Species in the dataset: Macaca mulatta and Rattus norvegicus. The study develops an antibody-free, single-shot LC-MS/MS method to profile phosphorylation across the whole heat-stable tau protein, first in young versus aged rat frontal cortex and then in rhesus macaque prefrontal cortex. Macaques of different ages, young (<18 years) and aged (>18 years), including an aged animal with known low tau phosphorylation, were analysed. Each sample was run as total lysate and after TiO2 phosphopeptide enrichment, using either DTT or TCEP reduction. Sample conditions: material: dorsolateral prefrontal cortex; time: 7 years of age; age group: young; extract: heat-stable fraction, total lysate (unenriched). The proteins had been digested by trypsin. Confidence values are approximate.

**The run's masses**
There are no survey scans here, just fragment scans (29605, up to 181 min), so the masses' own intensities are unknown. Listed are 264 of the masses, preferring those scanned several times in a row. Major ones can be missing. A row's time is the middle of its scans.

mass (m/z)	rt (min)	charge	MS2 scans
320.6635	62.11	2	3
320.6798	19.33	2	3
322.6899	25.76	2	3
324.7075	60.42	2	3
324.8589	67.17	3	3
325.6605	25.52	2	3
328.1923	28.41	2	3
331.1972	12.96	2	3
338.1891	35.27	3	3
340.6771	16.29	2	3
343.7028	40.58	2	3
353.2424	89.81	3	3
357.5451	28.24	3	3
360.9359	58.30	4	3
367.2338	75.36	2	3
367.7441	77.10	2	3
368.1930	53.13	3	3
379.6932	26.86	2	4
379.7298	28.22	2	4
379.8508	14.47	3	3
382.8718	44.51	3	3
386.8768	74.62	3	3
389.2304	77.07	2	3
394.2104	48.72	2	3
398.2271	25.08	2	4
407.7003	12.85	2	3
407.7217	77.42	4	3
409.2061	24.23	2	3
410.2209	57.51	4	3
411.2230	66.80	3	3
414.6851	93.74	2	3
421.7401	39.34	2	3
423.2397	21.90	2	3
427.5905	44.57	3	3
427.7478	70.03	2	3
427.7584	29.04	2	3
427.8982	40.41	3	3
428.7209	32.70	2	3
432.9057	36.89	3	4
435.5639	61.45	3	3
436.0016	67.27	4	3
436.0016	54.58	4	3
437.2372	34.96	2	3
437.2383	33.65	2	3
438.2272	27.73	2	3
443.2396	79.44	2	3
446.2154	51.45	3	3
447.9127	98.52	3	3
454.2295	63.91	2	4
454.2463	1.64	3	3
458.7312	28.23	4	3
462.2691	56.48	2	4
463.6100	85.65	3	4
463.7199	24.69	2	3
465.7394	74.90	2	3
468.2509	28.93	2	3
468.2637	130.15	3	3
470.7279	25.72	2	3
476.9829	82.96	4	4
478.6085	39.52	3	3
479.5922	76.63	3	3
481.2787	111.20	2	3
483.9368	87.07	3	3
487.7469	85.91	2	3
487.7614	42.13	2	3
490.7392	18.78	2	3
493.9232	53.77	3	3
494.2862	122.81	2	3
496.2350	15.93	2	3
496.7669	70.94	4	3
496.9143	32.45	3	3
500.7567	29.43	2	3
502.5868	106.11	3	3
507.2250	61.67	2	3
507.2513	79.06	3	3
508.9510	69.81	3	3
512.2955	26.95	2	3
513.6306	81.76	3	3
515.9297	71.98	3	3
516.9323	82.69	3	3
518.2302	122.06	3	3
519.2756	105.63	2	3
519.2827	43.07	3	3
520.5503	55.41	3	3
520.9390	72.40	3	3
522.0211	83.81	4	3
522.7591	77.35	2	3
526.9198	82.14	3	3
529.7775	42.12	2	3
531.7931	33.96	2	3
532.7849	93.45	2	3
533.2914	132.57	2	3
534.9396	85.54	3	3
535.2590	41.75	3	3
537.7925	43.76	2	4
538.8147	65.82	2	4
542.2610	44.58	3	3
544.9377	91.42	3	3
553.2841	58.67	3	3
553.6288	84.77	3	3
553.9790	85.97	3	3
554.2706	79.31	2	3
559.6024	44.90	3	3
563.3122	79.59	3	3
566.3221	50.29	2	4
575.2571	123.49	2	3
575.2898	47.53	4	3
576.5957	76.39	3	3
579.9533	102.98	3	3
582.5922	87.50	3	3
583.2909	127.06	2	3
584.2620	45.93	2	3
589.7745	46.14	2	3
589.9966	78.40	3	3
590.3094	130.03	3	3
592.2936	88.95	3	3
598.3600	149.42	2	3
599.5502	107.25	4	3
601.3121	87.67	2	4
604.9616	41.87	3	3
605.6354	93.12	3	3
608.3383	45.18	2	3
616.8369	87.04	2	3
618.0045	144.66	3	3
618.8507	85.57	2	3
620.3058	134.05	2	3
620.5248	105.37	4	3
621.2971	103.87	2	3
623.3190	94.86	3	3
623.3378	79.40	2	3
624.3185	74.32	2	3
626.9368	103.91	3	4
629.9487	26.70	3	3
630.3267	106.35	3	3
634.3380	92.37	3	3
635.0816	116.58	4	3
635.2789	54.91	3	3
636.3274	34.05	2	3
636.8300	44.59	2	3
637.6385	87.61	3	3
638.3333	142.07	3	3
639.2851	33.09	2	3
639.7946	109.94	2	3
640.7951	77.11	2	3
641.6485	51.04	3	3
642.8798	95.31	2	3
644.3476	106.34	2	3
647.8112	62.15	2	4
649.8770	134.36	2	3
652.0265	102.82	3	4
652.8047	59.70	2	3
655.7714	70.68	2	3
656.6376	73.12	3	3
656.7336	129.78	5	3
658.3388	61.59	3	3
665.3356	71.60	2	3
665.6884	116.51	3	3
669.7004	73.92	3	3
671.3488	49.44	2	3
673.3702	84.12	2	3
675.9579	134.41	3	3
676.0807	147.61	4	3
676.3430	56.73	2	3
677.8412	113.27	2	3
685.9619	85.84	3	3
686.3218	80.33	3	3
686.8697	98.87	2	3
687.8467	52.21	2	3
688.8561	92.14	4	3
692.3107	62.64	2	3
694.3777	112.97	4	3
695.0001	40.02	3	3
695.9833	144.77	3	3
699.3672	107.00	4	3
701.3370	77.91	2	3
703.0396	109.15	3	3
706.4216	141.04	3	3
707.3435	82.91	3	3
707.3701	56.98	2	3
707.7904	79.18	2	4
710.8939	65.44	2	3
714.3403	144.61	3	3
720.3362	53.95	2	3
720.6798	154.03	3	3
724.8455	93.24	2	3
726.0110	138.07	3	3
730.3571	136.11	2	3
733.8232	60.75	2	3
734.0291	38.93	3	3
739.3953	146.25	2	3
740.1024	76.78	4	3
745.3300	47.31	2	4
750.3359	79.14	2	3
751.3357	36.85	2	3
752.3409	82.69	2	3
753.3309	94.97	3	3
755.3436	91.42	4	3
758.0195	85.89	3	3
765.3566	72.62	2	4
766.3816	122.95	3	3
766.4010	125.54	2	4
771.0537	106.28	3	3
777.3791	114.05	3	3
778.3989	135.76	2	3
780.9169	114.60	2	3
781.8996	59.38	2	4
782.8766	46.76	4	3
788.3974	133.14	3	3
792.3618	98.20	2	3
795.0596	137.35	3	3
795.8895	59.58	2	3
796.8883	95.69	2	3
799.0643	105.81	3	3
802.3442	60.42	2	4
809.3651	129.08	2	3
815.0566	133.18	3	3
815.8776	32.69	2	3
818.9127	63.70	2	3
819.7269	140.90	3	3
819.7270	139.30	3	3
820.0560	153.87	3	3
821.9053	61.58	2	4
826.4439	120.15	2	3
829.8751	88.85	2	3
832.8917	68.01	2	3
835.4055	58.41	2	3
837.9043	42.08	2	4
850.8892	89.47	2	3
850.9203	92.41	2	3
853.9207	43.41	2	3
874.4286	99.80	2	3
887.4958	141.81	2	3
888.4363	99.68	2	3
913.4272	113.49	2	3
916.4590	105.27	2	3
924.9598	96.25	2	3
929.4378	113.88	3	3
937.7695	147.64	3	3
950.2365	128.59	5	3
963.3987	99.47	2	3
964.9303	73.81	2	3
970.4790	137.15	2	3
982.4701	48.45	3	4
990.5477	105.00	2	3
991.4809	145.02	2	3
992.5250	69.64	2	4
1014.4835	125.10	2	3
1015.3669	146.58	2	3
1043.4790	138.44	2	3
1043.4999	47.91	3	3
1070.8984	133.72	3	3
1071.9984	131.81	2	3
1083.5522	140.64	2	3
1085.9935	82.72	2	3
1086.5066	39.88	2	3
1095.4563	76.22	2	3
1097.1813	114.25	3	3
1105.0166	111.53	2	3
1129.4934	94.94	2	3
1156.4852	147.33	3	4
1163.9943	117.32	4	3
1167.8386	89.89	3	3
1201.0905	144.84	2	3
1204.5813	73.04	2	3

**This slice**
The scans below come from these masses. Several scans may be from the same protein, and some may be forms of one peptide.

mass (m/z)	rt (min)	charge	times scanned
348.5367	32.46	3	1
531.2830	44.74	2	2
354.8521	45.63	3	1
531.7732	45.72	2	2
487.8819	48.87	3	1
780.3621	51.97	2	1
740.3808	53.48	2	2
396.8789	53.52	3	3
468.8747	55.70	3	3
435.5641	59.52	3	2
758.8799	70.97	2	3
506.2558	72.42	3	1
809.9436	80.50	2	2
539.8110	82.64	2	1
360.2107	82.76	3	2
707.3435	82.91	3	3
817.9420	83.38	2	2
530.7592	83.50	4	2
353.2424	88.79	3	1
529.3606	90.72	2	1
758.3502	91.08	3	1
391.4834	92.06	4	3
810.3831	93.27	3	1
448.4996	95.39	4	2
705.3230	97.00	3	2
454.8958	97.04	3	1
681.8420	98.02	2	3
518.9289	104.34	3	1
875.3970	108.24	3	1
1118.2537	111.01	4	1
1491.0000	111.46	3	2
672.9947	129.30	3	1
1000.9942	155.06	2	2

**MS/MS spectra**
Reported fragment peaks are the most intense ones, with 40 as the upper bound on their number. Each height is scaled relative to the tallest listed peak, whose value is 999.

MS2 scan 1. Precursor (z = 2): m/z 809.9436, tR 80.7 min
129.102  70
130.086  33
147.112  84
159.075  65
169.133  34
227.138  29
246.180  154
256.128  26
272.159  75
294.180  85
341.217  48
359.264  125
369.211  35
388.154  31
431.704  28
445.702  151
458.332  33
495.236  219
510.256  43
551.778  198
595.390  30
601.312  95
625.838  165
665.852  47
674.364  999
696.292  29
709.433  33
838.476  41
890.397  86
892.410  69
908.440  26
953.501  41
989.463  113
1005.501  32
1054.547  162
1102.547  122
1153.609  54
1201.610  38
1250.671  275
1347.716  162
Peptide matches:
* TGLPPVTDENHVIVK, probability 99%
Protein: Microtubule-associated protein (EGK_04746, G7N8T0)
Peak annotations: 147.112 is y1 +K, 246.180 is y2 +V, 359.264 is y3 +I, 458.332 is y4 +V, 595.390 is y5 +H, 709.433 is y6 +N, 838.476 is y7 +E, 953.501 is y8 +D, 1054.547 is y9 +T, 1153.609 is y10 +V, 1250.671 is y11 +P, 625.838 is y11²⁺, 1347.716 is y12 +P, 674.364 is y12²⁺, 159.075 is b2 +TG, 272.159 is b3 +L, 369.211 is b4 +P, 129.102 is y1-H2O, 130.086 is y1-NH3, 665.852 is y12-NH3²⁺, 341.217 is a4, 294.180 is int PPV, 510.256 is int PPVTD

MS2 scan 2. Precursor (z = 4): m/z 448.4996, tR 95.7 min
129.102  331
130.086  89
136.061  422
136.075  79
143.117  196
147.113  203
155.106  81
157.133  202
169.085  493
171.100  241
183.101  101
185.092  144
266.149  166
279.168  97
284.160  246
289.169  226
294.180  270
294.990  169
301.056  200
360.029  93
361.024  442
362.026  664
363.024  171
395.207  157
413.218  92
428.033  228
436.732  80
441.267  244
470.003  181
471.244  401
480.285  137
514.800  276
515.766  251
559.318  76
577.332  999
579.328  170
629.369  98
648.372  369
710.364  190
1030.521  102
Peptide matches:
* RKTTAAGGESALAPSVFK, probability 90%
Protein: Microtubule-associated protein (EGK_04746, G7N8T0)
Peak annotations: 147.113 is y1 +K, 294.180 is y2 +F, 480.285 is y4 +SV, 577.332 is y5 +P, 289.169 is y5²⁺, 648.372 is y6 +A, 629.369 is b6, 436.732 is b9²⁺ +GGE, 1030.521 is b11 +SA, 515.766 is b11²⁺, 129.102 is y1-H2O, 130.086 is y1-NH3, 559.318 is y5-H2O, 471.244 is b10-H2O²⁺, 266.149 is int PSV-H2O, 284.160 is int PSV

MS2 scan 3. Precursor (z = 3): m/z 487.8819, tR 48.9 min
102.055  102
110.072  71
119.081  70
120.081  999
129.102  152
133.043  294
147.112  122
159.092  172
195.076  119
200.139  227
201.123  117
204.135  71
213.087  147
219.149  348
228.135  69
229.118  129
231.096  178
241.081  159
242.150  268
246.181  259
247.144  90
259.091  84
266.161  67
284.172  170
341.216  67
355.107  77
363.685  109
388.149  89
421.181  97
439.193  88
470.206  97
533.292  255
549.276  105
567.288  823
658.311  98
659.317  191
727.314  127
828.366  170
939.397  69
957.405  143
Peptide matches:
* EEFVETC[+57.0215]PGEHK, probability 99%
Protein: Microtubule-associated protein (EGK_04746, G7N8T0)
Peak annotations: 147.112 is y1 +K, 284.172 is y2 +H, 567.288 is y5 +PGE, 727.314 is y6 +C[+57.0215], 828.366 is y7 +T, 957.405 is y8 +E, 259.091 is b2 +EE, 129.102 is y1-H2O, 266.161 is y2-H2O, 549.276 is y5-H2O, 939.397 is y8-H2O, 470.206 is y8-H2O²⁺, 241.081 is b2-H2O, 388.149 is b3-H2O, 102.055 is a1, 231.096 is a2, 201.123 is int VE-CO, 219.149 is int FV-CO, 229.118 is int VE, 247.144 is int FV, 421.181 is int PGEH, 110.072 is imm. H, 120.081 is imm. F, 133.043 is imm. C(cam)

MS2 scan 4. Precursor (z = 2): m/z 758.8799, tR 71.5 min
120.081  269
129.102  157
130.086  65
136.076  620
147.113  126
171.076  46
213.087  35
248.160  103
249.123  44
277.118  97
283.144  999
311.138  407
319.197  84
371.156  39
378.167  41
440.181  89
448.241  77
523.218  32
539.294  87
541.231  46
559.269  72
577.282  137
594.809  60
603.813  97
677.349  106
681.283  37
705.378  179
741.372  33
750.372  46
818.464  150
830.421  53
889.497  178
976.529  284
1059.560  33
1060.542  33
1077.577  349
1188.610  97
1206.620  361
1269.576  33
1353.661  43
Peptide matches:
* YFETSALKEEATK, probability 99%
Protein: Microtubule-associated protein (EGK_04746, G7N8T0)
Peak annotations: 147.113 is y1 +K, 248.160 is y2 +T, 319.197 is y3 +A, 448.241 is y4 +E, 577.282 is y5 +E, 705.378 is y6 +K, 818.464 is y7 +L, 889.497 is y8 +A, 976.529 is y9 +S, 1077.577 is y10 +T, 539.294 is y10²⁺, 1206.620 is y11 +E, 603.813 is y11²⁺, 677.349 is y12²⁺ +F, 311.138 is b2 +YF, 440.181 is b3 +E, 541.231 is b4 +T, 129.102 is y1-H2O, 130.086 is y1-NH3, 559.269 is y5-H2O, 1059.560 is y10-H2O, 1060.542 is y10-NH3, 1188.610 is y11-H2O, 594.809 is y11-H2O²⁺, 523.218 is b4-H2O, 681.283 is b6-H2O, 283.144 is a2, 750.372 is precursor-NH3²⁺, 249.123 is int FE-CO, 277.118 is int FE, 378.167 is int FET, 120.081 is imm. F, 136.076 is imm. Y

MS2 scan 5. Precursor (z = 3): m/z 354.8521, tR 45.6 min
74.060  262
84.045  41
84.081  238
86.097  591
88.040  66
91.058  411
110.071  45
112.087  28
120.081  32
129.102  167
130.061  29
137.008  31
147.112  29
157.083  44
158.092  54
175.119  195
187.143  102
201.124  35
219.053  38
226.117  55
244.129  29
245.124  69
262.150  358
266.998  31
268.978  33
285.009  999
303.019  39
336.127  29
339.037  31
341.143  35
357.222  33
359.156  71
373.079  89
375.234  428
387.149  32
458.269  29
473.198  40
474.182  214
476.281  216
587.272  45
Peptide matches:
* N[+0.9840]KDDLTLSR, probability 98%
Protein: Microtubule-associated protein (EGK_04746, G7N8T0)
Peak annotations: 175.119 is y1 +R, 262.150 is y2 +S, 375.234 is y3 +L, 476.281 is y4 +T, 244.129 is b2 +N[+0.9840]K, 359.156 is b3 +D, 474.182 is b4 +D, 587.272 is b5 +L, 158.092 is y1-NH3, 245.124 is y2-NH3, 357.222 is y3-H2O, 458.269 is y4-H2O, 226.117 is b2-H2O, 341.143 is b3-H2O, 88.040 is a1, 201.124 is int LS, 74.060 is imm. T, 84.081 is imm. K-NH3, 86.097 is imm. L/I, 112.087 is imm. R-NH3

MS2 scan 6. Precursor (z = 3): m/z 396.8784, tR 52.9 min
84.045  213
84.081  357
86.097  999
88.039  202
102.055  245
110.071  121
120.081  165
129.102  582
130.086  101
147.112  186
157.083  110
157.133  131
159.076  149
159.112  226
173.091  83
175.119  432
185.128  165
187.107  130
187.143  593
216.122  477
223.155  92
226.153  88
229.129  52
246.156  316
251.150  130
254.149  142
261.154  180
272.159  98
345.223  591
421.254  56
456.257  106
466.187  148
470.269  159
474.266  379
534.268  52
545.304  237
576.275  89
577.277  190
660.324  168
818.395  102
Peptide matches:
* LASVSADAEVAR, probability 99%
Protein: Microtubule-associated protein (EGK_04746, G7N8T0)
Peak annotations: 175.119 is y1 +R, 246.156 is y2 +A, 345.223 is y3 +V, 474.266 is y4 +E, 545.304 is y5 +A, 660.324 is y6 +D, 818.395 is y8 +SA, 185.128 is b2 +LA, 272.159 is b3 +S, 229.129 is y2-NH3, 456.257 is y4-H2O, 254.149 is b3-H2O, 157.133 is a2, 159.076 is int AS, 159.112 is int SV-CO, 187.107 is int SV, 84.045 is imm. E-H2O, 86.097 is imm. L/I, 88.039 is imm. D, 102.055 is imm. E

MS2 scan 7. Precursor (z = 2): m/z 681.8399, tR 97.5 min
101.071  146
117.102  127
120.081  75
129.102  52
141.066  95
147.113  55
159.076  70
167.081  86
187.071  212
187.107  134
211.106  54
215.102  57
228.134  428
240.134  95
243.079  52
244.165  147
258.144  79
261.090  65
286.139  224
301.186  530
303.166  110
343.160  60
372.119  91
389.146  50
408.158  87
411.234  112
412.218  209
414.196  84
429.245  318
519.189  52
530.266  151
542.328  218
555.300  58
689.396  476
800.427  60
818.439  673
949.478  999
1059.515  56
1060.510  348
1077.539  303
Peptide matches:
* ADVQMEFIQGPK, probability 99%
Protein: Microtubule-associated protein (EGK_04746, G7N8T0)
Peak annotations: 147.113 is y1 +K, 244.165 is y2 +P, 301.186 is y3 +G, 429.245 is y4 +Q, 542.328 is y5 +I, 689.396 is y6 +F, 818.439 is y7 +E, 949.478 is y8 +M, 1077.539 is y9 +Q, 187.071 is b2 +AD, 286.139 is b3 +V, 414.196 is b4 +Q, 129.102 is y1-H2O, 411.234 is y4-H2O, 412.218 is y4-NH3, 800.427 is y7-H2O, 1060.510 is y9-NH3, 530.266 is y9-H2O²⁺, 159.076 is a2, 258.144 is a3, 187.107 is int DV-CO, 215.102 is int DV, 228.134 is int VQ, 243.079 is int ME-H2O, 261.090 is int ME, 343.160 is int DVQ, 389.146 is int QME, 408.158 is int MEF, 101.071 is imm. Q, 120.081 is imm. F

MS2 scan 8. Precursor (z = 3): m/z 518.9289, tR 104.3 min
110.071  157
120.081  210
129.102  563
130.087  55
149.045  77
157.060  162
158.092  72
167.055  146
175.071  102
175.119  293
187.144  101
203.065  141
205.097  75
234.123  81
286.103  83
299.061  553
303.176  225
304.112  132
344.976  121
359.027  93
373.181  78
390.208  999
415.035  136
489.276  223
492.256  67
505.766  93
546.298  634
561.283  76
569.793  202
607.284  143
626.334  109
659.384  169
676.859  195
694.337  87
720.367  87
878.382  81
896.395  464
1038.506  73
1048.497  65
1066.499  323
Peptide matches:
* SDTLQITDLGVSGAR and a sodium ion in place of a proton (+21.982 Da), position not fixed by the fragments, probability 90%
Protein: Microtubule-associated protein (EGK_04746, G7N8T0)
Peak annotations: 175.119 is y1 +R, 303.176 is y3 +GA, 390.208 is y4 +S, 489.276 is y5 +V, 546.298 is y6 +G, 659.384 is y7 +L, 505.766 is y10²⁺ +ITD[+21.9819], 569.793 is y11²⁺ +Q, 626.334 is y12²⁺ +L, 676.859 is y13²⁺ +T, 203.065 is b2 +SD, 304.112 is b3 +T, 896.395 is b8, 1066.499 is b10 +LG, 158.092 is y1-NH3, 373.181 is y4-NH3, 561.283 is y11-NH3²⁺, 286.103 is b3-H2O, 878.382 is b8-H2O, 1048.497 is b10-H2O, 175.071 is a2, 1038.506 is a10

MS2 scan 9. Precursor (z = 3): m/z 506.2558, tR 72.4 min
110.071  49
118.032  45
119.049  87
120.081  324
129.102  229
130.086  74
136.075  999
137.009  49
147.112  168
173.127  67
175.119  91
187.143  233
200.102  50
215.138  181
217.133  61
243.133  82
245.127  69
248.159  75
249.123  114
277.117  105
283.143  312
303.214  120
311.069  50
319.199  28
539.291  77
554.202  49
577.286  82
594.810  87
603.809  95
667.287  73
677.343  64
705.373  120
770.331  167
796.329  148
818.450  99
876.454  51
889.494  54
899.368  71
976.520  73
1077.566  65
Same neutral mass as scan 4, in a different charge state. The peaks in common include scan 4's y6, y7, y8, y9, y10, y10²⁺, y11²⁺ and y12²⁺.
Peptide matches:
* YFETSALKEEATK, probability 99%
Protein: Microtubule-associated protein (EGK_04746, G7N8T0)
Peak annotations: 147.112 is y1 +K, 248.159 is y2 +T, 319.199 is y3 +A, 577.286 is y5 +EE, 705.373 is y6 +K, 818.450 is y7 +L, 889.494 is y8 +A, 976.520 is y9 +S, 1077.566 is y10 +T, 539.291 is y10²⁺, 603.809 is y11²⁺ +E, 677.343 is y12²⁺ +F, 129.102 is y1-H2O, 130.086 is y1-NH3, 594.810 is y11-H2O²⁺, 283.143 is a2, 249.123 is int FE-CO, 277.117 is int FE, 120.081 is imm. F, 136.075 is imm. Y

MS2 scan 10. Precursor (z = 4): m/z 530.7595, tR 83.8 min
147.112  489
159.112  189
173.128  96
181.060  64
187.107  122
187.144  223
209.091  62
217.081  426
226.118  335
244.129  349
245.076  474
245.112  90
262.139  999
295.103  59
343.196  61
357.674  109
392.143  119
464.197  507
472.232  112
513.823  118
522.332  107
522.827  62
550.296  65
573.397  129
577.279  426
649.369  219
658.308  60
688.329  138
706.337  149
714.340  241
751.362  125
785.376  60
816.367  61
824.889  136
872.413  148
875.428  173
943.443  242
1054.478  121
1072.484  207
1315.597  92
Peptide matches:
* VKDEFSVDKEASAHISDDK, probability 99%
Protein: Microtubule-associated protein (EGK_04746, G7N8T0)
Peak annotations: 147.112 is y1 +K, 262.139 is y2 +D, 464.197 is y4 +SD, 577.279 is y5 +I, 714.340 is y6 +H, 357.674 is y6²⁺, 785.376 is y7 +A, 872.413 is y8 +S, 943.443 is y9 +A, 1072.484 is y10 +E, 1315.597 is y12 +DK, 658.308 is y12²⁺, 751.362 is y14²⁺ +SV, 824.889 is y15²⁺ +F, 343.196 is b3 +VKD, 472.232 is b4 +E, 706.337 is b6 +FS, 244.129 is y2-H2O, 245.112 is y2-NH3, 1054.478 is y10-H2O, 816.367 is y15-NH3²⁺, 688.329 is b6-H2O, 159.112 is int SV-CO, 187.107 is int SV, 217.081 is int DE-CO, 245.076 is int DE, 392.143 is int DEF

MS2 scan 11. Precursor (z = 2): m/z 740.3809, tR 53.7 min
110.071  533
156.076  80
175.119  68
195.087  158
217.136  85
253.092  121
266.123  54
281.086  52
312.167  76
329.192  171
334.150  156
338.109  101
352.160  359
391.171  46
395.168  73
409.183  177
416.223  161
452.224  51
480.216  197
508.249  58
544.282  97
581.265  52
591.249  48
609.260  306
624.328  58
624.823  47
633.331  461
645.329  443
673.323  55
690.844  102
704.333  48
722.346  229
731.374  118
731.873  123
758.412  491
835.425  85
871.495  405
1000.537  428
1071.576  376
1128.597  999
Peptide matches:
* VDHGAEIITQSPGR, probability 99%
Protein: Microtubule-associated protein (EGK_04746, G7N8T0)
Peak annotations: 175.119 is y1 +R, 329.192 is y3 +PG, 416.223 is y4 +S, 544.282 is y5 +Q, 645.329 is y6 +T, 758.412 is y7 +I, 871.495 is y8 +I, 1000.537 is y9 +E, 1071.576 is y10 +A, 1128.597 is y11 +G, 633.331 is y12²⁺ +H, 690.844 is y13²⁺ +D, 352.160 is b3 +VDH, 409.183 is b4 +G, 480.216 is b5 +A, 609.260 is b6 +E, 722.346 is b7 +I, 835.425 is b8 +I, 312.167 is y3-NH3, 624.328 is y12-H2O²⁺, 334.150 is b3-H2O, 391.171 is b4-H2O, 591.249 is b6-H2O, 704.333 is b7-H2O, 452.224 is a5, 581.265 is a6, 731.374 is precursor-H2O²⁺, 195.087 is int HG, 253.092 is int DH, 266.123 is int HGA, 395.168 is int HGAE, 110.071 is imm. H, 731.873 is precursor-H2O²⁺+i

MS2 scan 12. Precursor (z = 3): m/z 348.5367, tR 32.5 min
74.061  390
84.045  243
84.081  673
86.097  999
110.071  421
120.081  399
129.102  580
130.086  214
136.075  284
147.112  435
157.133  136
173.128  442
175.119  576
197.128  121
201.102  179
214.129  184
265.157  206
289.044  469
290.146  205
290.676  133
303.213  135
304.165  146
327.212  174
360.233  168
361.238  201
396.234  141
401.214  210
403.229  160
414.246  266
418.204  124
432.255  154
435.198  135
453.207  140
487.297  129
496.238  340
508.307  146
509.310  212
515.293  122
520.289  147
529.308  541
Peptide matches:
* GRISTPERK, probability 99%
Protein: Microtubule-associated protein (EGK_04746, G7N8T0)
Peak annotations: 147.112 is y1 +K, 74.061 is y1²⁺, 303.213 is y2 +R, 432.255 is y3 +E, 529.308 is y4 +P, 265.157 is y4²⁺, 214.129 is b2 +GR, 327.212 is b3 +I, 414.246 is b4 +S, 515.293 is b5 +T, 129.102 is y1-H2O, 130.086 is y1-NH3, 396.234 is b4-H2O, 487.297 is a5, 84.045 is imm. E-H2O, 84.081 is imm. K-NH3, 86.097 is imm. L/I

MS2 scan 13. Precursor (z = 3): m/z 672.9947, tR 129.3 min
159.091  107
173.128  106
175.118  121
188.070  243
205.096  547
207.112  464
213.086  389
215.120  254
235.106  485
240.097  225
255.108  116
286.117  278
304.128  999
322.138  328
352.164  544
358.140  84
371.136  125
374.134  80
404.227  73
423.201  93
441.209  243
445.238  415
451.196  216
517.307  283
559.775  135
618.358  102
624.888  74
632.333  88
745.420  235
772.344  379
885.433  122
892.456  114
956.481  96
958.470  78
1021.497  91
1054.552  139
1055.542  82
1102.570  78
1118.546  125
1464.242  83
Peptide matches:
* NGTVMAPDLPEM[+15.9949]LDLAGTR, probability 90%
Protein: Microtubule-associated protein (EGK_04746, G7N8T0)
Peak annotations: 175.118 is y1 +R, 404.227 is y4 +AGT, 517.307 is y5 +L, 632.333 is y6 +D, 745.420 is y7 +L, 892.456 is y8 +M[+15.9949], 1021.497 is y9 +E, 1118.546 is y10 +P, 559.775 is y10²⁺, 1054.552 is y10-CH4SO, 255.108 is b3-H2O

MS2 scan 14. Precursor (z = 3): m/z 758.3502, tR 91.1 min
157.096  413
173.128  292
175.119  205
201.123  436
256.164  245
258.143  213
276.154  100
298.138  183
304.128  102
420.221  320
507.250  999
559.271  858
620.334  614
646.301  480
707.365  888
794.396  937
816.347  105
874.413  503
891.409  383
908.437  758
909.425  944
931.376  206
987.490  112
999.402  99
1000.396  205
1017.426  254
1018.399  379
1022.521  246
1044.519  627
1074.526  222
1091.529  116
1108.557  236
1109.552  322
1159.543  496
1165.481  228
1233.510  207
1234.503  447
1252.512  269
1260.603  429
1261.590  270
Peptide matches:
* GVSGDRDEN[+0.9840]SFSLNSSLSSSAR, probability 98%
Protein: Microtubule-associated protein (EGK_04746, G7N8T0)
Peak annotations: 175.119 is y1 +R, 420.221 is y4 +SSA, 507.250 is y5 +S, 620.334 is y6 +L, 707.365 is y7 +S, 794.396 is y8 +S, 908.437 is y9 +N, 1108.557 is y11 +SL, 157.096 is b2 +GV, 816.347 is b8, 931.376 is b9 +N[+0.9840], 1018.399 is b10 +S, 1165.481 is b11 +F, 1252.512 is b12 +S, 891.409 is y9-NH3, 1091.529 is y11-NH3, 1000.396 is b10-H2O, 1234.503 is b12-H2O, 173.128 is int SL-CO, 201.123 is int SL, 1109.552 is y11+i

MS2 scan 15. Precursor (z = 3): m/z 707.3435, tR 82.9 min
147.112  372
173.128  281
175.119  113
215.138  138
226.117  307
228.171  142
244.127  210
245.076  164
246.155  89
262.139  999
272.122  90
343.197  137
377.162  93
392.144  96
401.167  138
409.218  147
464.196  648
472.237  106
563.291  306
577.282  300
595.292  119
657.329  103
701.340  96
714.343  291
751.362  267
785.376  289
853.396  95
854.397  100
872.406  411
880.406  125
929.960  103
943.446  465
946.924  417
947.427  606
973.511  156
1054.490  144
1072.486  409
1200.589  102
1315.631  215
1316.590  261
Same neutral mass as scan 10, in a different charge state. Shared peaks include scan 10's y4, y5, y6, y7, y8, y9, y10 and y14²⁺.
Peptide matches:
* VKDEFSVDKEASAHISDDK, probability 99%
Protein: Microtubule-associated protein (EGK_04746, G7N8T0)
Peak annotations: 147.112 is y1 +K, 262.139 is y2 +D, 377.162 is y3 +D, 464.196 is y4 +S, 577.282 is y5 +I, 714.343 is y6 +H, 785.376 is y7 +A, 872.406 is y8 +S, 943.446 is y9 +A, 1072.486 is y10 +E, 1200.589 is y11 +K, 1315.631 is y12 +D, 751.362 is y14²⁺ +SV, 946.924 is y17²⁺ +DEF, 228.171 is b2 +VK, 343.197 is b3 +D, 472.237 is b4 +E, 244.127 is y2-H2O, 854.397 is y8-H2O, 1054.490 is y10-H2O, 880.406 is y16-H2O²⁺, 701.340 is precursor-H2O³⁺, 245.076 is int DE, 392.144 is int DEF, 409.218 is int SAHI, 947.427 is y17²⁺+i

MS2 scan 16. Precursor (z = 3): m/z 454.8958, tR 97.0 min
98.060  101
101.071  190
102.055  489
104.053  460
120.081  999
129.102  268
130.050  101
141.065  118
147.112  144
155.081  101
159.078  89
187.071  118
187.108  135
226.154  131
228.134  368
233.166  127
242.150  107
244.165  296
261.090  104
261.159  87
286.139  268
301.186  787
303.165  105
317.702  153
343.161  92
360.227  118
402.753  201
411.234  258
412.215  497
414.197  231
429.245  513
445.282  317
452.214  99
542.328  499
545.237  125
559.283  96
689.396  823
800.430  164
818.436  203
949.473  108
The same neutral mass as scan 7, in a different charge state and at about the same time. The peaks in common include that scan's y1, y2, y3, y4, y5, y6, y7 and y8.
Peptide matches:
* ADVQMEFIQGPK, probability 99%
Protein: Microtubule-associated protein (EGK_04746, G7N8T0)
Peak annotations: 147.112 is y1 +K, 244.165 is y2 +P, 301.186 is y3 +G, 429.245 is y4 +Q, 542.328 is y5 +I, 689.396 is y6 +F, 818.436 is y7 +E, 949.473 is y8 +M, 187.071 is b2 +AD, 286.139 is b3 +V, 414.197 is b4 +Q, 545.237 is b5 +M, 129.102 is y1-H2O, 226.154 is y2-H2O, 411.234 is y4-H2O, 412.215 is y4-NH3, 800.430 is y7-H2O, 159.078 is a2, 155.081 is int GP, 228.134 is int VQ, 233.166 is int FI-CO, 242.150 is int IQ, 261.090 is int ME, 261.159 is int FI, 343.161 is int DVQ, 101.071 is imm. Q, 102.055 is imm. E, 104.053 is imm. M, 120.081 is imm. F

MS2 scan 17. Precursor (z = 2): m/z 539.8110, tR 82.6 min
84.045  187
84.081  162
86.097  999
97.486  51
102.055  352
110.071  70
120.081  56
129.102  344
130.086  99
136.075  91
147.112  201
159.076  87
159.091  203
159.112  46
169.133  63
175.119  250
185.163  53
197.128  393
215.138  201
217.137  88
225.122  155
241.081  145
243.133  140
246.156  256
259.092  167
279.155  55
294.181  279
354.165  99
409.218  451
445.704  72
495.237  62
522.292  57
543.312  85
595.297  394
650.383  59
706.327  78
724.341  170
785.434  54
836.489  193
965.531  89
Peptide matches:
* IESVKLDFK, probability 99%
Protein: Microtubule-associated protein (EGK_04746, G7N8T0)
Peak annotations: 147.112 is y1 +K, 294.181 is y2 +F, 522.292 is y4 +LD, 650.383 is y5 +K, 836.489 is y7 +SV, 965.531 is y8 +E, 243.133 is b2 +IE, 785.434 is b7, 129.102 is y1-H2O, 130.086 is y1-NH3, 225.122 is b2-H2O, 215.138 is a2, 84.045 is imm. E-H2O, 84.081 is imm. K-NH3, 86.097 is imm. L/I, 102.055 is imm. E, 120.081 is imm. F

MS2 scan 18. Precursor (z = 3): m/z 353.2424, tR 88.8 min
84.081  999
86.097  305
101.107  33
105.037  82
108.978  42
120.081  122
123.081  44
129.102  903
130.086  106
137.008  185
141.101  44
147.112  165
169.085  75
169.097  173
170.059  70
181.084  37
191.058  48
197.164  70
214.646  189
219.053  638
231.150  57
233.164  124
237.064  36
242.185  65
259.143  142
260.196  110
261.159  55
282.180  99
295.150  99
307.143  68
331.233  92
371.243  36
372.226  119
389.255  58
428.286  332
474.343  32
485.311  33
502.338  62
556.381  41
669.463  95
Peptide matches:
* KFILKPAIK, probability 99%
Protein: Microtubule-associated protein (EGK_04746, G7N8T0)
Peak annotations: 147.112 is y1 +K, 260.196 is y2 +I, 331.233 is y3 +A, 428.286 is y4 +P, 214.646 is y4²⁺, 556.381 is y5 +K, 669.463 is y6 +L, 389.255 is b3 +KFI, 502.338 is b4 +L, 129.102 is y1-H2O, 130.086 is y1-NH3, 242.185 is y2-H2O, 259.143 is b2-NH3, 371.243 is b3-H2O, 372.226 is b3-NH3, 485.311 is b4-NH3, 101.107 is a1, 474.343 is a4, 282.180 is int PAI, 84.081 is imm. K-NH3, 86.097 is imm. L/I, 120.081 is imm. F

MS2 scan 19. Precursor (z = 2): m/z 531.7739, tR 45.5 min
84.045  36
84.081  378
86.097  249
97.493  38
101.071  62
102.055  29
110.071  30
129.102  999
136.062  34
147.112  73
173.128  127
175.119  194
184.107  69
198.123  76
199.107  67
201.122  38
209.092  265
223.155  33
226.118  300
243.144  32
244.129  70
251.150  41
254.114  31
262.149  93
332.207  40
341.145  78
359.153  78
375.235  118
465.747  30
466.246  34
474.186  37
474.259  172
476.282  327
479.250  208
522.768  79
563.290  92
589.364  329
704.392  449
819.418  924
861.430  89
The same neutral mass as scan 5, in a different charge state and at about the same time. The peaks in common include scan 5's b2, b3, b4, y1, y2, y3 and y4.
Peptide matches:
* N[+0.9840]KDDLTLSR, probability 99%
Protein: Microtubule-associated protein (EGK_04746, G7N8T0)
Peak annotations: 175.119 is y1 +R, 262.149 is y2 +S, 375.235 is y3 +L, 476.282 is y4 +T, 589.364 is y5 +L, 704.392 is y6 +D, 819.418 is y7 +D, 474.259 is y8²⁺ +K, 244.129 is b2 +N[+0.9840]K, 359.153 is b3 +D, 474.186 is b4 +D, 465.747 is y8-NH3²⁺, 226.118 is b2-H2O, 341.145 is b3-H2O, 522.768 is precursor-H2O²⁺, 173.128 is int LS-CO, 201.122 is int LS, 84.081 is imm. K-NH3, 86.097 is imm. L/I, 466.246 is y8-NH3²⁺+i

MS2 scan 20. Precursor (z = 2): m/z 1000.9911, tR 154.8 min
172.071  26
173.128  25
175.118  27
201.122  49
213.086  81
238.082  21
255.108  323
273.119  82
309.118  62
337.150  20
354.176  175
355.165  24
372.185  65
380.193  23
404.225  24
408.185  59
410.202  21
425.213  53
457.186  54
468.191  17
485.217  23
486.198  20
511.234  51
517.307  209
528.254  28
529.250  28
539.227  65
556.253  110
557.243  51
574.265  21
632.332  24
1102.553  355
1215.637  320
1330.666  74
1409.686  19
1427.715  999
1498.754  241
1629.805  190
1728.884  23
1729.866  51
Compared with scan 13, this peptide measures about 15.99 Da lighter. The peaks in common include that scan's y1, y4, y5 and y6. Shifted by that mass: scan 13's y10 to 1102.553.
Peptide matches:
* NGTVMAPDLPEMLDLAGTR, probability 99%
Protein: Microtubule-associated protein (EGK_04746, G7N8T0)
Peak annotations: 175.118 is y1 +R, 404.225 is y4 +AGT, 517.307 is y5 +L, 632.332 is y6 +D, 1102.553 is y10, 1215.637 is y11 +L, 1330.666 is y12 +D, 1427.715 is y13 +P, 1498.754 is y14 +A, 1629.805 is y15 +M, 172.071 is b2 +NG, 273.119 is b3 +T, 372.185 is b4 +V, 574.265 is b6 +MA, 255.108 is b3-H2O, 354.176 is b4-H2O, 355.165 is b4-NH3, 485.217 is b5-H2O, 486.198 is b5-NH3, 556.253 is b6-H2O, 557.243 is b6-NH3, 173.128 is int TV-CO, 201.122 is int TV, 213.086 is int PD

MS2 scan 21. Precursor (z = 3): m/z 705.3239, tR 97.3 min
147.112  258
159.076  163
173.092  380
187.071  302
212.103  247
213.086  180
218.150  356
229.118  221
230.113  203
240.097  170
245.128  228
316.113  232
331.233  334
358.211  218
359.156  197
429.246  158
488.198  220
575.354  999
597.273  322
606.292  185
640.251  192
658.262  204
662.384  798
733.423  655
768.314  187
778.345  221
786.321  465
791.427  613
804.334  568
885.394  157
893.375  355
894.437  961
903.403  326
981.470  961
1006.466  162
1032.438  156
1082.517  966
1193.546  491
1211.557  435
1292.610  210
Peptide matches:
* ATGEESTQVETSCESPFLAK, probability 99%
Protein: Microtubule-associated protein (EGK_04746, G7N8T0)
Peak annotations: 147.112 is y1 +K, 218.150 is y2 +A, 331.233 is y3 +L, 575.354 is y5 +PF, 662.384 is y6 +S, 791.427 is y7 +E, 894.437 is y8 +C, 981.470 is y9 +S, 1082.517 is y10 +T, 1211.557 is y11 +E, 173.092 is b2 +AT, 230.113 is b3 +G, 359.156 is b4 +E, 488.198 is b5 +E, 804.334 is b8 +STQ, 903.403 is b9 +V, 1032.438 is b10 +E, 1193.546 is y11-H2O, 597.273 is y11-H2O²⁺, 1292.610 is y12-H2O, 212.103 is b3-H2O, 658.262 is b7-H2O, 786.321 is b8-H2O, 885.394 is b9-H2O, 159.076 is int TG, 187.071 is int GE, 229.118 is int VE, 245.128 is int PF, 316.113 is int GEE, 358.211 is int PFL, 429.246 is int PFLA

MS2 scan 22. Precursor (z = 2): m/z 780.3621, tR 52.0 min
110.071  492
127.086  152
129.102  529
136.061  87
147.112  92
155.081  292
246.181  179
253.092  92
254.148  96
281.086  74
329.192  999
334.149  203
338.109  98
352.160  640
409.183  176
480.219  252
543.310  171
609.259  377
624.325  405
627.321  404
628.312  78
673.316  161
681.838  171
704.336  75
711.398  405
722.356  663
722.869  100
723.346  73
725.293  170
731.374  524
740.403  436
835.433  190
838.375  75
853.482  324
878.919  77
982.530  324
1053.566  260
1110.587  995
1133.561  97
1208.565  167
Compared with scan 11, this peptide measures about 79.96 Da heavier. Shared peaks include that scan's b3, b4, b5, b6, b7, b8 and y3. Shifted by that mass, divided by the ion's charge: scan 11's y6 to 725.293, y7 to 838.375, y11 to 1208.565, y12²⁺ to 673.316.
Peptide matches:
* VDHGAEIITQS[+79.9663]PGR, probability 95%
Protein: Microtubule-associated protein (EGK_04746, G7N8T0)
Peak annotations: 329.192 is y3 +PGR, 725.293 is y6 +TQS[+79.9663], 838.375 is y7 +I, 1208.565 is y11, 673.316 is y12²⁺ +H, 352.160 is b3 +VDH, 409.183 is b4 +G, 480.219 is b5 +A, 609.259 is b6 +E, 722.356 is b7 +I, 835.433 is b8 +I, 627.321 is y6-H3PO4, 740.403 is y7-H3PO4, 853.482 is y8-H3PO4, 982.530 is y9-H3PO4, 1053.566 is y10-H3PO4, 1110.587 is y11-H3PO4, 624.325 is y12-H3PO4²⁺, 681.838 is y13-H3PO4²⁺, 334.149 is b3-H2O, 704.336 is b7-H2O, 1133.561 is b11-H3PO4, 731.374 is precursor-H3PO4²⁺, 127.086 is int PG-CO, 155.081 is int PG, 253.092 is int DH, 110.071 is imm. H

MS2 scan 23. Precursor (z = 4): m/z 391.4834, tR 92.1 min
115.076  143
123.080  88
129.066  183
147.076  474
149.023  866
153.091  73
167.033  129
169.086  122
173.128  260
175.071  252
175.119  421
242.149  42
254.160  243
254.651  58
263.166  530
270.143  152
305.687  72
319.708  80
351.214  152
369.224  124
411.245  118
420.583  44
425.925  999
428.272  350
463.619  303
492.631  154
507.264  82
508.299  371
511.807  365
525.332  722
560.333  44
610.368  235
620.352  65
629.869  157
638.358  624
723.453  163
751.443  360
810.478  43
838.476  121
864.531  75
Peptide matches:
* SSLPRPSSILPPRR, probability 99%
Protein: Microtubule-associated protein (EGK_04746, G7N8T0)
Peak annotations: 175.119 is y1 +R, 428.272 is y3 +PR, 263.166 is y4²⁺ +P, 319.708 is y5²⁺ +L, 511.807 is y9²⁺, 425.925 is y11³⁺ +PR, 463.619 is y12³⁺ +L, 492.631 is y13³⁺ +S, 175.071 is b2 +SS, 638.358 is b6, 411.245 is y3-NH3, 508.299 is y4-NH3, 254.651 is y4-NH3²⁺, 629.869 is y11-NH3²⁺, 270.143 is b3-H2O, 620.352 is b6-H2O, 147.076 is a2, 610.368 is a6, 254.160 is int PR, 351.214 is int PRP

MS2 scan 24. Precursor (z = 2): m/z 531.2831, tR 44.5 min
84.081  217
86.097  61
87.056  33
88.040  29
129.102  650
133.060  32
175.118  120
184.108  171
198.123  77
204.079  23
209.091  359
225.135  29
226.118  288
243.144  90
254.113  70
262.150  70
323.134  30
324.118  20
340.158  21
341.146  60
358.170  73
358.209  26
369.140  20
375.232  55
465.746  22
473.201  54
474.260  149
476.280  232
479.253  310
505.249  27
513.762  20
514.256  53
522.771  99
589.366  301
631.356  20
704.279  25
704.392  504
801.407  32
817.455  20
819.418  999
Compared with scan 19, this peptide measures about 0.98 Da lighter. Shared peaks include scan 19's y1, y2, y3, y4, y5, y6, y7 and y8²⁺. Moved by the same mass: scan 19's b2 to 243.144, b3 to 358.170, b4 to 473.201.
Peptide matches:
* NKDDLTLSR, probability 99%
Protein: Microtubule-associated protein (EGK_04746, G7N8T0)
Peak annotations: 175.118 is y1 +R, 262.150 is y2 +S, 375.232 is y3 +L, 476.280 is y4 +T, 589.366 is y5 +L, 704.392 is y6 +D, 819.418 is y7 +D, 474.260 is y8²⁺ +K, 243.144 is b2 +NK, 358.170 is b3 +D, 473.201 is b4 +D, 358.209 is y3-NH3, 801.407 is y7-H2O, 465.746 is y8-NH3²⁺, 225.135 is b2-H2O, 226.118 is b2-NH3, 340.158 is b3-H2O, 341.146 is b3-NH3, 87.056 is a1, 522.771 is precursor-NH3²⁺, 84.081 is imm. K-NH3, 86.097 is imm. L/I, 88.040 is imm. D

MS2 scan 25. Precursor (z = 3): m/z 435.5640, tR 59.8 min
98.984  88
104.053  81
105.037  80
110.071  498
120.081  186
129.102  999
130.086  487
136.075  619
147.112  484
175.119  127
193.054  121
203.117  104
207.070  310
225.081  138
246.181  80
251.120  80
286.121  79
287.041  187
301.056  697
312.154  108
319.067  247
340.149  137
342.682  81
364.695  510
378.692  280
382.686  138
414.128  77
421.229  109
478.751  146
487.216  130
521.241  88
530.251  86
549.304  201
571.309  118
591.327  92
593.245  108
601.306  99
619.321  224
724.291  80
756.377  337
Peptide matches:
* YTRPTHLSCVK, probability 99%
Protein: Microtubule-associated protein (EGK_04746, G7N8T0)
Peak annotations: 147.112 is y1 +K, 246.181 is y2 +V, 549.304 is y5 +LSC, 571.309 is y10²⁺, 619.321 is b5, 756.377 is b6 +H, 378.692 is b6²⁺, 478.751 is b8²⁺ +LS, 530.251 is b9²⁺ +C, 129.102 is y1-H2O, 130.086 is y1-NH3, 601.306 is b5-H2O, 591.327 is a5, 110.071 is imm. H, 136.075 is imm. Y

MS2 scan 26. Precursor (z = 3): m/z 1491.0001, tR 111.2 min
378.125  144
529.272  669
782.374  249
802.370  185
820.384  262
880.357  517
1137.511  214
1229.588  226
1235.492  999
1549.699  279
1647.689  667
Peptide matches:
* EFQTGKEPQPSPPAQETGYSTLAQSYPSDLPEEPSS[+79.9663]PQER via the M+1 peak, probability 45%
* EFQTGKEPQPSPPAQETGYSTLAQSYPSDLPEEPS[+79.9663]SPQER via the M+1 peak, probability 10%
* something unlisted, probability 45%
Localization is not certain.
Protein: Microtubule-associated protein (EGK_04746, G7N8T0), if the peptide is right
Peak annotations for the first candidate: 529.272 is y4, 880.357 is y7 +PSS[+79.9663], 1235.492 is y10 +PEE, 1647.689 is y14, 820.384 is b7, 1229.588 is b11, 782.374 is y7-H3PO4, 1137.511 is y10-H3PO4, 1549.699 is y14-H3PO4, 802.370 is b7-H2O

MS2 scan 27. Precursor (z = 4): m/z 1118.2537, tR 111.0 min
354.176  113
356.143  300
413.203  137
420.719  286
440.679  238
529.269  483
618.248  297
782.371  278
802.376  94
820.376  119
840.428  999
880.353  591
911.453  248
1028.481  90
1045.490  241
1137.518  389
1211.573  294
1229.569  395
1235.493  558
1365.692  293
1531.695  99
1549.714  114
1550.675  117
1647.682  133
Peptide matches:
* EFQTGKEPQPSPPAQETGYSTLAQSYPSDLPEEPSS[+79.9663]PQER, probability 50%
* EFQTGKEPQPSPPAQETGYSTLAQSYPSDLPEEPS[+79.9663]SPQER, probability 10%
* something unlisted, probability 40%
Localization is not certain.
Protein: Microtubule-associated protein (EGK_04746, G7N8T0), if the peptide is right
Peak annotations for the first candidate: 529.269 is y4, 880.353 is y7 +PSS[+79.9663], 440.679 is y7²⁺, 1235.493 is y10 +PEE, 618.248 is y10²⁺, 1647.682 is y14, 820.376 is b7, 1045.490 is b9 +PQ, 1229.569 is b11 +PS, 782.371 is y7-H3PO4, 1137.518 is y10-H3PO4, 1549.714 is y14-H3PO4, 802.376 is b7-H2O, 1211.573 is b11-H2O, 356.143 is int PEE, 413.203 is int PSDL

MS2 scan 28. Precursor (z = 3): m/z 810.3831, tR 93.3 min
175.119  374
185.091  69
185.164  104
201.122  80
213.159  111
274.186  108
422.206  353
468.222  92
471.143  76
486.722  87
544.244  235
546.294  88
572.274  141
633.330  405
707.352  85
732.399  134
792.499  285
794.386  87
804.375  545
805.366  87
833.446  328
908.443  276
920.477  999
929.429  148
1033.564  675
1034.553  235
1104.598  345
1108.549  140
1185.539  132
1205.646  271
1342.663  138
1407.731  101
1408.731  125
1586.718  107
Against scan 14, the neutral mass is about 156.10 Da heavier. Shared peaks include scan 14's y1, y8, y9 and y11.
Peptide matches:
* RGVSGDRDEN[+0.9840]SFSLNSSLSSSAR, probability 90%
Protein: Microtubule-associated protein (EGK_04746, G7N8T0)
Peak annotations: 175.119 is y1 +R, 794.386 is y8, 908.443 is y9 +N, 1108.549 is y11 +SL, 1342.663 is y13 +SF, 1586.718 is y15 +EN[+0.9840], 929.429 is y17²⁺ +RD, 572.274 is b6, 422.206 is b8²⁺ +RD, 486.722 is b9²⁺ +E, 544.244 is b10²⁺ +N[+0.9840], 804.375 is precursor-H2O³⁺

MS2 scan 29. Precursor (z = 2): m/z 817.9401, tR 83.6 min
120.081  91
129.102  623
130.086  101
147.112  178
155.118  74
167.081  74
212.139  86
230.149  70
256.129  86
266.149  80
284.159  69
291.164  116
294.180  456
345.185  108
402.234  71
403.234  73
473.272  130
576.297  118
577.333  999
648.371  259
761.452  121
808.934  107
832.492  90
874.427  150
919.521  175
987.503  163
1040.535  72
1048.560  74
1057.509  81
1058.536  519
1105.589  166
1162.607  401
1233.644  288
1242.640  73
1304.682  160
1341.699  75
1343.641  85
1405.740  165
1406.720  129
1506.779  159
Against scan 2, the neutral mass is about 156.10 Da lighter. Shared peaks include that scan's y1, y2, y5 and y6. Moved by the same mass: scan 2's b6 to 473.272 (b5 here), b11 to 874.427 (b10 here).
Peptide matches:
* KTTAAGGESALAPSVFK, probability 99%
Protein: Microtubule-associated protein (EGK_04746, G7N8T0)
Peak annotations: 147.112 is y1 +K, 294.180 is y2 +F, 577.333 is y5 +PSV, 648.371 is y6 +A, 761.452 is y7 +L, 832.492 is y8 +A, 919.521 is y9 +S, 1048.560 is y10 +E, 1105.589 is y11 +G, 1162.607 is y12 +G, 1233.644 is y13 +A, 1304.682 is y14 +A, 1405.740 is y15 +T, 1506.779 is y16 +T, 230.149 is b2 +KT, 402.234 is b4 +TA, 473.272 is b5 +A, 874.427 is b10, 987.503 is b11 +L, 1058.536 is b12 +A, 1242.640 is b14 +PS, 1341.699 is b15 +V, 129.102 is y1-H2O, 130.086 is y1-NH3, 212.139 is b2-H2O, 1040.535 is b12-H2O, 808.934 is precursor-H2O²⁺, 256.129 is int APS, 266.149 is int PSV-H2O, 284.159 is int PSV, 120.081 is imm. F

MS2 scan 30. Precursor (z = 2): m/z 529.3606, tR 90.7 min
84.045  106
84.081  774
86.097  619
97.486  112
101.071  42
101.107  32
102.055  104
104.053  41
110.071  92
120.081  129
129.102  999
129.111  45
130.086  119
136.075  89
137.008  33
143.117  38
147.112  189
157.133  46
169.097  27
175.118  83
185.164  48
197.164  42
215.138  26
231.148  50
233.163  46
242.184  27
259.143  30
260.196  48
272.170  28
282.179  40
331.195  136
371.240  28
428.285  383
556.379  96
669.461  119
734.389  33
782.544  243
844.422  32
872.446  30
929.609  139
Same neutral mass as scan 18, at another charge, but 2 min later. Shared peaks include that scan's y1, y2, y4, y5 and y6.
Peptide matches:
* KFILKPAIK, probability 99%
Protein: Microtubule-associated protein (EGK_04746, G7N8T0)
Peak annotations: 147.112 is y1 +K, 260.196 is y2 +I, 428.285 is y4 +PA, 556.379 is y5 +K, 669.461 is y6 +L, 782.544 is y7 +I, 929.609 is y8 +F, 129.102 is y1-H2O, 130.086 is y1-NH3, 242.184 is y2-H2O, 259.143 is b2-NH3, 371.240 is b3-H2O, 101.107 is a1, 169.097 is int PA, 282.179 is int PAI, 84.081 is imm. K-NH3, 86.097 is imm. L/I, 120.081 is imm. F

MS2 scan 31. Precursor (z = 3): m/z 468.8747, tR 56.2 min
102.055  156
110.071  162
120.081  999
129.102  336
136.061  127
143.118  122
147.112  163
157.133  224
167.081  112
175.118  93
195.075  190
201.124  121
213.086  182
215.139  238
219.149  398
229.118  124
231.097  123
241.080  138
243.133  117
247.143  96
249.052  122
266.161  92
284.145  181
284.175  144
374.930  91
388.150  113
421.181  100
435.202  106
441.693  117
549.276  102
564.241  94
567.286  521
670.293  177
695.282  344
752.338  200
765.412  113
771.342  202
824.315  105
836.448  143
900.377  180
Relative to scan 3, this peptide measures about 57.02 Da lighter. Shared peaks include that scan's y1, y2 and y5. Moved by the same mass: scan 3's y6 to 670.293, y7 to 771.342, y8 to 900.377.
Peptide matches:
* EEFVETCPGEHK, probability 99%
Protein: Microtubule-associated protein (EGK_04746, G7N8T0)
Peak annotations: 147.112 is y1 +K, 284.175 is y2 +H, 567.286 is y5 +PGE, 284.145 is y5²⁺, 670.293 is y6 +C, 771.342 is y7 +T, 900.377 is y8 +E, 129.102 is y1-H2O, 266.161 is y2-H2O, 549.276 is y5-H2O, 441.693 is y8-H2O²⁺, 241.080 is b2-H2O, 388.150 is b3-H2O, 102.055 is a1, 231.097 is a2, 201.124 is int VE-CO, 219.149 is int FV-CO, 229.118 is int VE, 247.143 is int FV, 421.181 is int PGEH, 110.071 is imm. H, 120.081 is imm. F

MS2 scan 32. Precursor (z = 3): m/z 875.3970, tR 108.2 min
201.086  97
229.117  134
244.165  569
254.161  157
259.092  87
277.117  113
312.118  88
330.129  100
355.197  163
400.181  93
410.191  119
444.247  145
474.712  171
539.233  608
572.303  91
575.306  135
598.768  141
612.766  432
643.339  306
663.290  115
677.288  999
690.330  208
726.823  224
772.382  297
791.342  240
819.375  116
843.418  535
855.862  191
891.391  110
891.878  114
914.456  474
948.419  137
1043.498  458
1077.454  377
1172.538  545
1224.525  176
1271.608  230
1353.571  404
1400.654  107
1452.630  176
Peptide matches:
* RPSPHDEEEFEVEEAAEAQAEPK, probability 99%
Protein: Microtubule-associated protein (EGK_04746, G7N8T0)
Peak annotations: 244.165 is y2 +PK, 444.247 is y4 +AE, 572.303 is y5 +Q, 643.339 is y6 +A, 772.382 is y7 +E, 843.418 is y8 +A, 914.456 is y9 +A, 1043.498 is y10 +E, 1172.538 is y11 +E, 1271.608 is y12 +V, 1400.654 is y13 +E, 254.161 is b2 +RP, 575.306 is b5 +SPH, 690.330 is b6 +D, 819.375 is b7 +E, 410.191 is b7²⁺, 948.419 is b8 +E, 474.712 is b8²⁺, 1077.454 is b9 +E, 539.233 is b9²⁺, 1224.525 is b10 +F, 612.766 is b10²⁺, 1353.571 is b11 +E, 677.288 is b11²⁺, 1452.630 is b12 +V, 726.823 is b12²⁺, 791.342 is b13²⁺ +E, 855.862 is b14²⁺ +E, 891.391 is b15²⁺ +A, 355.197 is y3-H2O, 201.086 is int EA, 229.117 is int EV, 259.092 is int EE, 277.117 is int EF, 312.118 is int EEA-H2O, 330.129 is int EEA, 400.181 is int AEAQ

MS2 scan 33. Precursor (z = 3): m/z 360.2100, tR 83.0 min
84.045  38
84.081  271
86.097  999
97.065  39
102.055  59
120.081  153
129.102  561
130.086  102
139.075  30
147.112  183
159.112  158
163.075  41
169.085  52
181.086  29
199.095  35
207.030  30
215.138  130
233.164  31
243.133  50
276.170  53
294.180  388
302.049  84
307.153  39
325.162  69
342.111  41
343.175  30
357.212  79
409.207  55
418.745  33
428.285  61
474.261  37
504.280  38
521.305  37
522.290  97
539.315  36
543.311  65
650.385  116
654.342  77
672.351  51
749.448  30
Same neutral mass as scan 17, at another charge and at about the same time. The peaks in common include that scan's b2, y1, y2, y4 and y5.
Peptide matches:
* IESVKLDFK, probability 99%
Protein: Microtubule-associated protein (EGK_04746, G7N8T0)
Peak annotations: 147.112 is y1 +K, 294.180 is y2 +F, 409.207 is y3 +D, 522.290 is y4 +L, 650.385 is y5 +K, 749.448 is y6 +V, 418.745 is y7²⁺ +S, 243.133 is b2 +IE, 129.102 is y1-H2O, 130.086 is y1-NH3, 276.170 is y2-H2O, 504.280 is y4-H2O, 474.261 is y8-H2O²⁺, 539.315 is b5-H2O, 215.138 is a2, 357.212 is int KLD, 428.285 is int SVKL, 84.045 is imm. E-H2O, 84.081 is imm. K-NH3, 86.097 is imm. L/I, 102.055 is imm. E, 120.081 is imm. F

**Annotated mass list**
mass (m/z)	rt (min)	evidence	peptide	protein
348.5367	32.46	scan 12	GRISTPERK	Microtubule-associated protein (G7N8T0)
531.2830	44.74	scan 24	NKDDLTLSR	Microtubule-associated protein (G7N8T0)
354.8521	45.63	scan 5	N[+0.9840]KDDLTLSR	Microtubule-associated protein (G7N8T0)
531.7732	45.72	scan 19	N[+0.9840]KDDLTLSR	Microtubule-associated protein (G7N8T0)
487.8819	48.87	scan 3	EEFVETC[+57.0215]PGEHK	Microtubule-associated protein (G7N8T0)
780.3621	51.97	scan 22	VDHGAEIITQS[+79.9663]PGR	Microtubule-associated protein (G7N8T0)
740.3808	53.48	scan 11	VDHGAEIITQSPGR	Microtubule-associated protein (G7N8T0)
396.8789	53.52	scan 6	LASVSADAEVAR	Microtubule-associated protein (G7N8T0)
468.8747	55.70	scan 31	EEFVETCPGEHK	Microtubule-associated protein (G7N8T0)
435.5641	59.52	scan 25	YTRPTHLSCVK	Microtubule-associated protein (G7N8T0)
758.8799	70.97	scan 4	YFETSALKEEATK	Microtubule-associated protein (G7N8T0)
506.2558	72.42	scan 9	YFETSALKEEATK	Microtubule-associated protein (G7N8T0)
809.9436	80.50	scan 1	TGLPPVTDENHVIVK	Microtubule-associated protein (G7N8T0)
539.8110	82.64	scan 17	IESVKLDFK	Microtubule-associated protein (G7N8T0)
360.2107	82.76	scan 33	IESVKLDFK	Microtubule-associated protein (G7N8T0)
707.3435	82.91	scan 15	VKDEFSVDKEASAHISDDK	Microtubule-associated protein (G7N8T0)
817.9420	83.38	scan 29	KTTAAGGESALAPSVFK	Microtubule-associated protein (G7N8T0)
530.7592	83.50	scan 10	VKDEFSVDKEASAHISDDK	Microtubule-associated protein (G7N8T0)
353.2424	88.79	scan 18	KFILKPAIK	Microtubule-associated protein (G7N8T0)
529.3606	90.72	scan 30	KFILKPAIK	Microtubule-associated protein (G7N8T0)
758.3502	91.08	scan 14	GVSGDRDEN[+0.9840]SFSLNSSLSSSAR	Microtubule-associated protein (G7N8T0)
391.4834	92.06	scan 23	SSLPRPSSILPPRR	Microtubule-associated protein (G7N8T0)
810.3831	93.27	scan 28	RGVSGDRDEN[+0.9840]SFSLNSSLSSSAR	Microtubule-associated protein (G7N8T0)
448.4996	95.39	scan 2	RKTTAAGGESALAPSVFK	Microtubule-associated protein (G7N8T0)
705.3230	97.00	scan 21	ATGEESTQVETSCESPFLAK	Microtubule-associated protein (G7N8T0)
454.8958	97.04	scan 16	ADVQMEFIQGPK	Microtubule-associated protein (G7N8T0)
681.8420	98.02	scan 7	ADVQMEFIQGPK	Microtubule-associated protein (G7N8T0)
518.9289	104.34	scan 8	SDTLQITDLGVSGAR with a sodium ion in place of a proton (+21.982 Da) (unlocalised)	Microtubule-associated protein (G7N8T0)
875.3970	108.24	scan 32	RPSPHDEEEFEVEEAAEAQAEPK	Microtubule-associated protein (G7N8T0)
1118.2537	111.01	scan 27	EFQTGKEPQPSPPAQETGYSTLAQSYPSDLPEEPSS[+79.9663]PQER (uncertain)	Microtubule-associated protein (G7N8T0), if the peptide is right
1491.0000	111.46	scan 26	EFQTGKEPQPSPPAQETGYSTLAQSYPSDLPEEPSS[+79.9663]PQER via the M+1 peak (only a guess)	Microtubule-associated protein (G7N8T0), if the peptide is right
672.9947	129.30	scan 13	NGTVMAPDLPEM[+15.9949]LDLAGTR	Microtubule-associated protein (G7N8T0)
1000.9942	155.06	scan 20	NGTVMAPDLPEMLDLAGTR	Microtubule-associated protein (G7N8T0)

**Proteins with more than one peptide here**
- Scans 1, 2, 3, 4, 5, 6, 7, 8, 9, 10, 11, 12, 13, 14, 15, 16, 17, 18, 19, 20, 21, 22, 23, 24, 25, 28, 29, 30, 31, 32 and 33: 21 peptides of Microtubule-associated protein (EGK_04746, G7N8T0). These scans cover residues 572-584, 677-685, 774-793, 798-816, 819-830, 845-859, 925-943, 1190-1201, 1252-1278, 1322-1344, 1436-1444, 1484-1521, 1539-1574, 1725-1733 and 1772-1785 of its 1827 residues. Scans 26 and 27 may belong here too.